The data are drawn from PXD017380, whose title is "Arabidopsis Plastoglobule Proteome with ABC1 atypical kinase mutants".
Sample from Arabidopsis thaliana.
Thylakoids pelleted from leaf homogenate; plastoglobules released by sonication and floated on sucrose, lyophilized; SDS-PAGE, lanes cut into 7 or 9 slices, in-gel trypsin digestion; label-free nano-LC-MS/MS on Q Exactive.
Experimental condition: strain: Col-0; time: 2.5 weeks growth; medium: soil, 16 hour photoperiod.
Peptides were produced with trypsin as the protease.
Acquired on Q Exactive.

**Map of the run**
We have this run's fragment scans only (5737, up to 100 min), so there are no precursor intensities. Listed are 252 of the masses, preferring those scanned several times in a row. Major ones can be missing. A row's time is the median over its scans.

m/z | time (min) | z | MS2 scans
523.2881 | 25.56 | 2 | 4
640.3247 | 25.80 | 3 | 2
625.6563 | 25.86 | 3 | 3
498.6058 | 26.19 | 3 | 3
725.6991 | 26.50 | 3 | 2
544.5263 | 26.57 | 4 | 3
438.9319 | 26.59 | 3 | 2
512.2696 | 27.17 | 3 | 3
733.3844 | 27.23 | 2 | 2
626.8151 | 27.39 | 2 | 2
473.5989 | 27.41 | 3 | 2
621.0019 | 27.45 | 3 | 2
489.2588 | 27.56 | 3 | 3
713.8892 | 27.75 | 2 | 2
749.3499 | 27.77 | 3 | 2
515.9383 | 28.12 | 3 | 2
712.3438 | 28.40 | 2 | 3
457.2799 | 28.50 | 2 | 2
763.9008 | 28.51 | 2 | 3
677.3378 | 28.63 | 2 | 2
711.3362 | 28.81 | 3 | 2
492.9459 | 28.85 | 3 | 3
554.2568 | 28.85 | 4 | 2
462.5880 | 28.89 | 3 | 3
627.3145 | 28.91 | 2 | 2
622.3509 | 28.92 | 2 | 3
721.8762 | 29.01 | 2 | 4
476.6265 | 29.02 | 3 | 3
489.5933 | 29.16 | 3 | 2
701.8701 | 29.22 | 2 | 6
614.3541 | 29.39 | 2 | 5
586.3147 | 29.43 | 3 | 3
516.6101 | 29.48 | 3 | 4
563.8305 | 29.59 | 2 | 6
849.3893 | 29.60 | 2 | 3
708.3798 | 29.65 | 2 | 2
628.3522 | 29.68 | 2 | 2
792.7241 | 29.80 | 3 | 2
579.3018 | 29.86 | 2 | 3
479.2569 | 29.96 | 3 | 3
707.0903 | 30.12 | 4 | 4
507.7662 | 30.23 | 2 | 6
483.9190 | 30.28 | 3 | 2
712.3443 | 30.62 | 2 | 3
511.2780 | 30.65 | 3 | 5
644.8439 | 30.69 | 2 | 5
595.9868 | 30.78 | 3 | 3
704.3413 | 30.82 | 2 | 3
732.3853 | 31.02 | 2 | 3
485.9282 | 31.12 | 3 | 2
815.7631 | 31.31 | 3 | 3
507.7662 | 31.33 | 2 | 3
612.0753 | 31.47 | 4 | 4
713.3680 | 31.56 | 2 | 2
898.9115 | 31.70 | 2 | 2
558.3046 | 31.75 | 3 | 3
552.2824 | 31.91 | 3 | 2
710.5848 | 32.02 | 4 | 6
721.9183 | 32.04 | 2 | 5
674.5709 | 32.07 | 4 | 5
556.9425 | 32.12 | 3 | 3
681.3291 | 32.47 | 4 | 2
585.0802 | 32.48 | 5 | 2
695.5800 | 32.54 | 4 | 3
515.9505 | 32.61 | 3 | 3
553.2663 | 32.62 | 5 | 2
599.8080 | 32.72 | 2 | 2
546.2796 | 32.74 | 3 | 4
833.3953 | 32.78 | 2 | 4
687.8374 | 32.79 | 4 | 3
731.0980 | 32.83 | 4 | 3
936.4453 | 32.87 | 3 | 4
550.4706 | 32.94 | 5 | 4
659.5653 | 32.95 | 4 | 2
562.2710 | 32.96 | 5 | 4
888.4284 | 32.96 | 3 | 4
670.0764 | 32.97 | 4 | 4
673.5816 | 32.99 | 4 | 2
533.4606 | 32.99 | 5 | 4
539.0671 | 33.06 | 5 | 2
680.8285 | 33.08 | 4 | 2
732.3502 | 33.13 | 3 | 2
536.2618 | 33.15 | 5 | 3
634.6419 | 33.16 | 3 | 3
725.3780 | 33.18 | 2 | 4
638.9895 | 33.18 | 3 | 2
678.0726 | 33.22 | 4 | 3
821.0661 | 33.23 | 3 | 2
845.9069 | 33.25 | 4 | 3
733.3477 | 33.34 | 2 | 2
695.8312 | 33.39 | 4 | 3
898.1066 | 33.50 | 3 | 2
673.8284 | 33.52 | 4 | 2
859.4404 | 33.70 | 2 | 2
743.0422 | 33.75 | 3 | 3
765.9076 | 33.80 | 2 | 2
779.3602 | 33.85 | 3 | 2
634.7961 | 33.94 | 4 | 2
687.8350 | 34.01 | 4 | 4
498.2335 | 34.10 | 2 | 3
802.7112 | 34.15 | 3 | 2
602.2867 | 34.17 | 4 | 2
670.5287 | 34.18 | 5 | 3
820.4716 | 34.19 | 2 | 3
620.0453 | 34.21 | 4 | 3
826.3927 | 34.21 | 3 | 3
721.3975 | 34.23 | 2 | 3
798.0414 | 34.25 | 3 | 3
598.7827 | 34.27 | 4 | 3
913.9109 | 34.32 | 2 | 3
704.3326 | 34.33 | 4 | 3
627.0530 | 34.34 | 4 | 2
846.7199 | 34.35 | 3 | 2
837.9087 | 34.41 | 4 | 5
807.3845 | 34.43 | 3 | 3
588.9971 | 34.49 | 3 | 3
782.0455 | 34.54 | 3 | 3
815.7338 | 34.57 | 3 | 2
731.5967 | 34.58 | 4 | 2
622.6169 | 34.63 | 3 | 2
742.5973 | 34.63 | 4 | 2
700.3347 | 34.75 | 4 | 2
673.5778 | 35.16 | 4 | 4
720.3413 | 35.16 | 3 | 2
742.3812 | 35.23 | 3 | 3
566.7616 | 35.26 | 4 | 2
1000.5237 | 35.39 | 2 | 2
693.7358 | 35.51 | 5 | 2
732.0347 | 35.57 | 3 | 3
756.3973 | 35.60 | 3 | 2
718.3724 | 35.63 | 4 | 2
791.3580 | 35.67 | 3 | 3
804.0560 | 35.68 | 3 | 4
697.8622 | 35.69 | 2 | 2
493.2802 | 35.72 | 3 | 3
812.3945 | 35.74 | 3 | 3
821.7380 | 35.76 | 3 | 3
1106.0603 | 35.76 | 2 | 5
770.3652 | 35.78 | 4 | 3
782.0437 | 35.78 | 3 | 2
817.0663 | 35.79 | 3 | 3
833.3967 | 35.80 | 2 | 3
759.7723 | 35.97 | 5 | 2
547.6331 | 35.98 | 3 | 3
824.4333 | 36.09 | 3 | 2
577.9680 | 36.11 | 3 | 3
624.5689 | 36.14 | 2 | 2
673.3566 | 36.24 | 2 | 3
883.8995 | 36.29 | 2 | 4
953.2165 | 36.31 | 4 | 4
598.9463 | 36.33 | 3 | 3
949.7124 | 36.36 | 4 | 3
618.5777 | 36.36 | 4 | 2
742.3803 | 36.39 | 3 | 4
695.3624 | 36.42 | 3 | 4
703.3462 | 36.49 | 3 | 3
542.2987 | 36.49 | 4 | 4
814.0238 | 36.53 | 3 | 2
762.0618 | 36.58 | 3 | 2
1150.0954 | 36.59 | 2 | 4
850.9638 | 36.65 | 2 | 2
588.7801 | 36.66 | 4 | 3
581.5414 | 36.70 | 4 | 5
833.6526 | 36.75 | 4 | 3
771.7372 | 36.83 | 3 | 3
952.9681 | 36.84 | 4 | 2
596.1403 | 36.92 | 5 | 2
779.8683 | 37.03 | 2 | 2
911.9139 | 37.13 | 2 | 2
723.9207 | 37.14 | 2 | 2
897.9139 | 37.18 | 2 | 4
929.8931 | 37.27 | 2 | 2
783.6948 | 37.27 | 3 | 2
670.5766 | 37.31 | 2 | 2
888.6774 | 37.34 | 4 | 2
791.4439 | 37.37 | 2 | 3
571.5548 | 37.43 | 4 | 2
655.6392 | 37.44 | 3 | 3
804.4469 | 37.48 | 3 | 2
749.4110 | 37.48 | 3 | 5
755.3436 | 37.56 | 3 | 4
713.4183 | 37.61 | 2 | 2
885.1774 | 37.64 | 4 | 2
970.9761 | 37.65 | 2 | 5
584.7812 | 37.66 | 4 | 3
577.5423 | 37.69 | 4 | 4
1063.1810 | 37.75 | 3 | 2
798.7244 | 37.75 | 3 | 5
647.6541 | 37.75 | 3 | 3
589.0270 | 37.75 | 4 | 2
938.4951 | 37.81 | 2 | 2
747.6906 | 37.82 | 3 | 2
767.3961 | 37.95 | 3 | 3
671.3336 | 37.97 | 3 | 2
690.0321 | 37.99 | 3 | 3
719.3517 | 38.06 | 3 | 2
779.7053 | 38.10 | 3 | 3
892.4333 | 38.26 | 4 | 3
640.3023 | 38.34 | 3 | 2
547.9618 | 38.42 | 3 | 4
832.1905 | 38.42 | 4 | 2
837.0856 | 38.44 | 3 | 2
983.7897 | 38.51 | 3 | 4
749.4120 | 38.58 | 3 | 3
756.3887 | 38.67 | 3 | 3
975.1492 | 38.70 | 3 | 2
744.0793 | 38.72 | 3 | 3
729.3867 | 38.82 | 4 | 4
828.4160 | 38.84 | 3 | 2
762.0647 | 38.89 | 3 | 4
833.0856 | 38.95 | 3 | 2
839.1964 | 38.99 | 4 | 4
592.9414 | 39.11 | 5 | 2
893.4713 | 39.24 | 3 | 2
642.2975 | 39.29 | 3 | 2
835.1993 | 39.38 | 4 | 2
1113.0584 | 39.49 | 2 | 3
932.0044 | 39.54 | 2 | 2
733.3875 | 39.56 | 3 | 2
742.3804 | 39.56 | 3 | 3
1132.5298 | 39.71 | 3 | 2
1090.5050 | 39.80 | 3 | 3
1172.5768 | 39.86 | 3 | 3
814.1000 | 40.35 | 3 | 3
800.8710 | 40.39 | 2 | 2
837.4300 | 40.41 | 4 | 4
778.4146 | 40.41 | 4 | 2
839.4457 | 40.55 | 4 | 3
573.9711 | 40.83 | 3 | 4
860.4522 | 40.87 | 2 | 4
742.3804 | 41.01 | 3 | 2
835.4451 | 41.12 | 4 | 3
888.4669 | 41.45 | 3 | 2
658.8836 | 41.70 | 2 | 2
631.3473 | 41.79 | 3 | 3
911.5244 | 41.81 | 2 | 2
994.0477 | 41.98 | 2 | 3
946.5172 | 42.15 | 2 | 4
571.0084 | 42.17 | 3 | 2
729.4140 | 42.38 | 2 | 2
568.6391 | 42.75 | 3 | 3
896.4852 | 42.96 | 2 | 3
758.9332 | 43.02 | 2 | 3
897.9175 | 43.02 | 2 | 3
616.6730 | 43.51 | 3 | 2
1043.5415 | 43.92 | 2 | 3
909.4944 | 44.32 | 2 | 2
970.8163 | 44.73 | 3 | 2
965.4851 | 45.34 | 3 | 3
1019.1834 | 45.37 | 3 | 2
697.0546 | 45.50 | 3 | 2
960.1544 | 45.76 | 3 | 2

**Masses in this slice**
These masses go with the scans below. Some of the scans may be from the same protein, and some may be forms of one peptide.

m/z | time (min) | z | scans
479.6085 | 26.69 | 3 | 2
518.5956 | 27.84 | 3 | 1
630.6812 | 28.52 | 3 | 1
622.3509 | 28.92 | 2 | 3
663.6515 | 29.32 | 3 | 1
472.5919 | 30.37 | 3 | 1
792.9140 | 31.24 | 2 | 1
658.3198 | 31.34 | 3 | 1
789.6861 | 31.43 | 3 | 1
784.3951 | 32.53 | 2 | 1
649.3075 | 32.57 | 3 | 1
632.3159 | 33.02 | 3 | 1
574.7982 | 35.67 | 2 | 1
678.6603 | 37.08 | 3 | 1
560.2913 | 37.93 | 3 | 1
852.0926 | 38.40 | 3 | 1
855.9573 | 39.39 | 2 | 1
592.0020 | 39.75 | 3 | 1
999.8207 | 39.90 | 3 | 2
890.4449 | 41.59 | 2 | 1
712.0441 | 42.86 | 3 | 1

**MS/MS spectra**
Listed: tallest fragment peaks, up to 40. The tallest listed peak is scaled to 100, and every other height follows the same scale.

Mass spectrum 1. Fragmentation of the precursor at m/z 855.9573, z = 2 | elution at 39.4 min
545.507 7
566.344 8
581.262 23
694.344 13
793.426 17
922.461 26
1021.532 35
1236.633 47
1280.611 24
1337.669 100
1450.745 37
Candidate sequences:
* IFITSQVEVLSSMEK - 0.99
Fragment assignments:
581.26	y5
694.34	y6
793.43	y7
922.46	y8
1021.53	y9
1236.63	y11
1337.67	y12
1450.75	y13

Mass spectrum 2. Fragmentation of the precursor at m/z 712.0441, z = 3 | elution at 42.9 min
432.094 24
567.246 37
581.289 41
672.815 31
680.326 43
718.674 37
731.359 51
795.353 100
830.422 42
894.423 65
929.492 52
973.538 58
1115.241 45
Candidate sequences:
* VLLQDFTGVPAVVDLAC[Carbamidomethyl]M[Oxidation]R[Methyl] - 0.40
* something unlisted - 0.60
Fragment assignments:
567.25	y4
581.29	y10++
680.33	y5
731.36	y6-CH4SO
795.35	y6
830.42	y7-CH4SO
894.42	y7
929.49	y8-CH4SO
973.54	b9

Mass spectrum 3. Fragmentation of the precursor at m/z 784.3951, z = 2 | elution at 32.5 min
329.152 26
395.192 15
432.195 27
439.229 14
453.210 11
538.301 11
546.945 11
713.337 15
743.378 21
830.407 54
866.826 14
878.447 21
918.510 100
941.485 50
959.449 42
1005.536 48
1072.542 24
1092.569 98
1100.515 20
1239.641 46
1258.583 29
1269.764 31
Candidate sequences:
* EAQFSSPNLNVAYK - 0.90
Fragment assignments:
329.15	b3
439.23	PNLN internal
538.30	PNLNV internal
918.51	y8
1005.54	y9
1092.57	y10
1239.64	y11
1258.58	b12

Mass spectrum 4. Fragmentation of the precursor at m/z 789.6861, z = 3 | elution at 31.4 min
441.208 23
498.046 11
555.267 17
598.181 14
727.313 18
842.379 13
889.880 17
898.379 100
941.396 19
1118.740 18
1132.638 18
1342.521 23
Candidate sequences:
* ETLDLPQEVGNDDDVGDGGHER - 0.60
* something unlisted - 0.40
Fragment assignments:
555.27	y5
727.31	y7
889.88	y17-NH3++
898.38	y17++
941.40	y9
1342.52	y13

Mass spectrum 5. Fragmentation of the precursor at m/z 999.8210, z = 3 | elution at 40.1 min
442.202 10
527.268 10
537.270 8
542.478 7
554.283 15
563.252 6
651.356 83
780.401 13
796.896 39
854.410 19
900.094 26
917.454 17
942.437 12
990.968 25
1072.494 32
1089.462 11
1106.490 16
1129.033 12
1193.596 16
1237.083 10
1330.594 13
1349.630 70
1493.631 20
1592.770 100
Candidate sequences:
* LSVPENTLYSWDPNSTYIHEPPYFK - 0.90
Fragment assignments:
537.27	y4-NH3
563.25	PNSTY internal
651.36	y5
780.40	y6
796.90	y13++
854.41	y14++
900.09	y22+++
917.45	y7
990.97	y16++
1072.49	y17++
1129.03	y18++
1193.60	y9
1349.63	y22++
1592.77	y13

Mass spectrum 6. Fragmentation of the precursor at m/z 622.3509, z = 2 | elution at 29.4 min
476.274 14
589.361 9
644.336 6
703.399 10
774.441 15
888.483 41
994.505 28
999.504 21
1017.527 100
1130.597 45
Candidate sequences:
* ILENANLTVEK - 0.99
Fragment assignments:
476.27	y4
589.36	y5
703.40	y6
774.44	y7
888.48	y8
1017.53	y9

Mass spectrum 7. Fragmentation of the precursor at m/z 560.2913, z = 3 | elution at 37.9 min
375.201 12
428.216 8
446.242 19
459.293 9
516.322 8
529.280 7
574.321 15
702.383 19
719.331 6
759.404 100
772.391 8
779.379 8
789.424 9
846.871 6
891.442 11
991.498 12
Candidate sequences:
* FLNALETMGGADQLAK - 0.99
Fragment assignments:
375.20	b3
428.22	NALE internal
446.24	b4
459.29	y4
574.32	y5
702.38	y7
759.40	y8
772.39	b7-NH3
789.42	b7
991.50	y10

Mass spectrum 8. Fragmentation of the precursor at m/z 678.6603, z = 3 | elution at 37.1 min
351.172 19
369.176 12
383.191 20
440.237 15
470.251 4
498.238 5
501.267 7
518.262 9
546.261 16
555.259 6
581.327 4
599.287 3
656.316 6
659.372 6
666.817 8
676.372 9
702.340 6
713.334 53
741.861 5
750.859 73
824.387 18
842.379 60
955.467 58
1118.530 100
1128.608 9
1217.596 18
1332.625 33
Candidate sequences:
* EGLSFPADVYLEGTDQHR - 0.99
Fragment assignments:
369.18	b4-H2O
383.19	PADV internal
440.24	y3
546.26	PADVY internal
555.26	y4
656.32	y5
666.82	y11++
702.34	b7
713.33	y6
741.86	y13-H2O++
750.86	y13++
824.39	y14++
842.38	y7
955.47	y8
1118.53	y9
1217.60	y10
1332.63	y11

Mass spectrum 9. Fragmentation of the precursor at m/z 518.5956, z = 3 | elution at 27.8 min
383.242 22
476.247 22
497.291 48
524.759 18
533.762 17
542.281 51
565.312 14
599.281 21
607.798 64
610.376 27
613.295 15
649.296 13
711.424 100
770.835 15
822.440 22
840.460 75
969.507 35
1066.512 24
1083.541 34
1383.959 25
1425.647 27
Candidate sequences:
* EPLMNEETINHVK - 0.99
Fragment assignments:
383.24	y3
476.25	y8-H2O++
497.29	y4
533.76	y9-NH3++
542.28	y9++
599.28	y10-NH3++
607.80	y10++
610.38	y5
711.42	y6
822.44	y7-H2O
840.46	y7
969.51	y8
1066.51	y9-NH3
1083.54	y9

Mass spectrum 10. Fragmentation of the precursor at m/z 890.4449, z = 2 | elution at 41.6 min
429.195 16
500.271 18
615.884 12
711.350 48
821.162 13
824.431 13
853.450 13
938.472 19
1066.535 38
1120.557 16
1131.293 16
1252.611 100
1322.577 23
Candidate sequences:
* LAEDVWQNLPFEYR - 0.90
Fragment assignments:
429.20	b4
711.35	y5
824.43	y6
938.47	y7
1066.54	y8
1252.61	y9

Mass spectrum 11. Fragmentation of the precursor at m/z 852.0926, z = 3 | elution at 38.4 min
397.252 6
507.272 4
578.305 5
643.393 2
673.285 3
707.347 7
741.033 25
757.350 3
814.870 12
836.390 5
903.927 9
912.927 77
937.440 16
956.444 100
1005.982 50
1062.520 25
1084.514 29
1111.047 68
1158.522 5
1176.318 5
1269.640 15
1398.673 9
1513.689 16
Candidate sequences:
* YGLPLVSPVDDEGKFTEEAGQFR - 0.99
Fragment assignments:
507.27	y4
578.31	y5
643.39	b6
707.35	y6
741.03	y20+++
757.35	y13++
814.87	y14++
836.39	y7
903.93	y16-H2O++
912.93	y16++
937.44	y8
956.44	y17++
1005.98	y18++
1062.52	y19++
1084.51	y9
1111.05	y20++
1269.64	y11
1398.67	y12
1513.69	y13

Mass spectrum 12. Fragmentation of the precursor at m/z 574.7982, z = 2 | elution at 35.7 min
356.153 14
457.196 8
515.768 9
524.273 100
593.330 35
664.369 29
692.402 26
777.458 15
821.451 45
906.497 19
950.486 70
Candidate sequences:
* TPEEVFDALK - 0.99
Fragment assignments:
457.20	b4
515.77	y9-NH3++
524.27	y9++
593.33	y5
692.40	y6
821.45	y7
950.49	y8

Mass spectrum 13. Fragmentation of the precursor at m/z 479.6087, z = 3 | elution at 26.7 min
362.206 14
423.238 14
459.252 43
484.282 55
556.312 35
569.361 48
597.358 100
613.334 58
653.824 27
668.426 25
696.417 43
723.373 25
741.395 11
Candidate sequences:
* RPVMIVQGPPGTGK - 0.90
Fragment assignments:
362.21	y4
556.31	y6
569.36	a5
597.36	b5
613.33	y7
741.40	y8

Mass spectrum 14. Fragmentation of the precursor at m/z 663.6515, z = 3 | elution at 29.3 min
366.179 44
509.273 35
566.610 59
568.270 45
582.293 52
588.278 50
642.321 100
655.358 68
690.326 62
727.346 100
Candidate sequences:
* LDHQVNFGDHVAM[Oxidation]FGSAK - 0.60
* something unlisted - 0.40
Fragment assignments:
366.18	b3
509.27	y5
568.27	y11++
690.33	b6-NH3
727.35	y7

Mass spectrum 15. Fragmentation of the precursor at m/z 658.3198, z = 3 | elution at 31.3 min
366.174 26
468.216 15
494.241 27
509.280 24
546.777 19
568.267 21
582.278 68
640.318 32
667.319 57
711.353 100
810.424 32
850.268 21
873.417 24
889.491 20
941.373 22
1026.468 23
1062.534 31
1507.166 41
Candidate sequences:
* LDHQVNFGDHVAMFGSAK - 0.90
Fragment assignments:
366.17	b3
494.24	b4
509.28	y5
582.28	b10++
640.32	y6
667.32	b12++
711.35	y7
810.42	y8
1026.47	b9

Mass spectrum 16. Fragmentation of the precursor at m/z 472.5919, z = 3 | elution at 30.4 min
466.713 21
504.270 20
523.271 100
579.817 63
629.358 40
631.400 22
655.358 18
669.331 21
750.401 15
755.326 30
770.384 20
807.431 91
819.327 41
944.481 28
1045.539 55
Candidate sequences:
* SAVITHGFVLDEK - 0.99
Fragment assignments:
504.27	y4
523.27	y9++
579.82	y10++
629.36	y11++
750.40	y6
807.43	y7
944.48	y8
1045.54	y9

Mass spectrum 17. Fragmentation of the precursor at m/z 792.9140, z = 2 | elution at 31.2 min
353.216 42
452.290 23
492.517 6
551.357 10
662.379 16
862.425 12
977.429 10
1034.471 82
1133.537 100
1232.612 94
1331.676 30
Candidate sequences:
* PGVVVVGDAEGSEELK - 0.90
Fragment assignments:
353.22	b4
452.29	b5
551.36	b6
862.43	y8
1034.47	y10
1133.54	y11
1232.61	y12
1331.68	y13

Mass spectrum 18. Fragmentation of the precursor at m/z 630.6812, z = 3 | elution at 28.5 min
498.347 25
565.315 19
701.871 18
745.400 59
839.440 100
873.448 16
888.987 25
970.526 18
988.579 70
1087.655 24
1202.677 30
Candidate sequences:
* IVSTSAEDVSSSTKPLIR - 0.90
Fragment assignments:
498.35	y4
701.87	y13++
745.40	y14++
839.44	y16++
888.99	y17++
988.58	y9
1087.66	y10
1202.68	y11

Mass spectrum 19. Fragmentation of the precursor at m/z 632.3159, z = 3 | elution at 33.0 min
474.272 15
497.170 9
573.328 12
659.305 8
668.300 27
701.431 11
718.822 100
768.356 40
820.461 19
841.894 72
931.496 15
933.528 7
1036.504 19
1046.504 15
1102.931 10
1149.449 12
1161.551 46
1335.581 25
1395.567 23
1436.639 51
Candidate sequences:
* IVFVTC[Propionamide]DDDDKVADIR - 0.90
Fragment assignments:
474.27	y4
573.33	y5
668.30	y11++
701.43	y6
718.82	y12++
768.36	y13++
841.89	y14++
931.50	y8
1046.50	y9
1161.55	y10
1335.58	y11
1436.64	y12

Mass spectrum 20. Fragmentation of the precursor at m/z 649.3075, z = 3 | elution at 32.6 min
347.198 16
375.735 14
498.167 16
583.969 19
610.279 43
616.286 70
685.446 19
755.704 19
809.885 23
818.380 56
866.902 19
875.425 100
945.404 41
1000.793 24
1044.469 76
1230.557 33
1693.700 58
Candidate sequences:
* VPNSGNFSVVC[Carbamidomethyl]HWDATR - 0.90
Fragment assignments:
347.20	y3
616.29	y16+++
818.38	y14++
945.40	y7
1044.47	y8
1230.56	y10

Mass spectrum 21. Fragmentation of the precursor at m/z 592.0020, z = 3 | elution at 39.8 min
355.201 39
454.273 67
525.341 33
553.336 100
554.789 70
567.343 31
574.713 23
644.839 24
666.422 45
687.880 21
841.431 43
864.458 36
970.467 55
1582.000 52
Candidate sequences:
* VPTGVVIPFGSM[Oxidation]ELALK - 0.90
Fragment assignments:
355.20	b4
454.27	b5
525.34	a6
553.34	b6
554.79	y10++
666.42	b7
864.46	y8

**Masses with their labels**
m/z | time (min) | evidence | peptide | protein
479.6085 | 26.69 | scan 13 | RPVMIVQGPPGTGK | Helicase ATP-binding domain-containing protein (A0A5S9YAS0)
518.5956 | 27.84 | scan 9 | EPLMNEETINHVK | OVA2
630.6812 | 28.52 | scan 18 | IVSTSAEDVSSSTKPLIR | KEA2
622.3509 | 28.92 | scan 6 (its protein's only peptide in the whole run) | ILENANLTVEK | ISE2 (rests on one peptide)
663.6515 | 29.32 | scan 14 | LDHQVNFGDHVAM[Oxidation]FGSAK (uncertain) | GWD3, if the peptide is right
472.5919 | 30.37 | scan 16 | SAVITHGFVLDEK | OVA2
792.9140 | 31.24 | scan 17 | PGVVVVGDAEGSEELK | TOC159
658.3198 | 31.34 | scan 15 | LDHQVNFGDHVAMFGSAK | GWD3
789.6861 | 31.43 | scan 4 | ETLDLPQEVGNDDDVGDGGHER (uncertain) | GWD3, if the peptide is right
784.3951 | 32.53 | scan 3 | EAQFSSPNLNVAYK | CHLH
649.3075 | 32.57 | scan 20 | VPNSGNFSVVC[Carbamidomethyl]HWDATR | GWD3
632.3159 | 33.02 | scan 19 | IVFVTC[Propionamide]DDDDKVADIR | GWD3
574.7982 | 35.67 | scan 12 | TPEEVFDALK | PPC2
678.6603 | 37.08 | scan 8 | EGLSFPADVYLEGTDQHR | OVA2
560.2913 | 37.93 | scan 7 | FLNALETMGGADQLAK | GWD3
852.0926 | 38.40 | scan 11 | YGLPLVSPVDDEGKFTEEAGQFR | OVA2
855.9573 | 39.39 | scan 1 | IFITSQVEVLSSMEK | OVA2
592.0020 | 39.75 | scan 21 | VPTGVVIPFGSM[Oxidation]ELALK | GWD3
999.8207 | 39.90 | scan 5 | LSVPENTLYSWDPNSTYIHEPPYFK | ACO3
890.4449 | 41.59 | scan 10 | LAEDVWQNLPFEYR | OVA2
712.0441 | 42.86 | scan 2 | VLLQDFTGVPAVVDLAC[Carbamidomethyl]M[Oxidation]R[Methyl] (only a guess) | ACO3 (or a close relative), if the peptide is right

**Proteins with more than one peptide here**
- Scans 1, 8, 9, 10, 11 and 16: 6 peptides of Isoleucine--tRNA ligase, chloroplastic/mitochondrial (OVA2, Q8RXK8). These scans cover residues 470-492, 603-615, 671-688, 708-720, 899-912 and 1005-1019 of its 1093 residues.
- Scans 7, 15, 19, 20 and 21: 5 peptides of Phosphoglucan, water dikinase, chloroplastic (GWD3, Q6ZY51). These scans cover residues 80-97, 152-168, 537-552, 769-784 and 908-924 of its 1196 residues. Scans 4 and 14 may belong here too.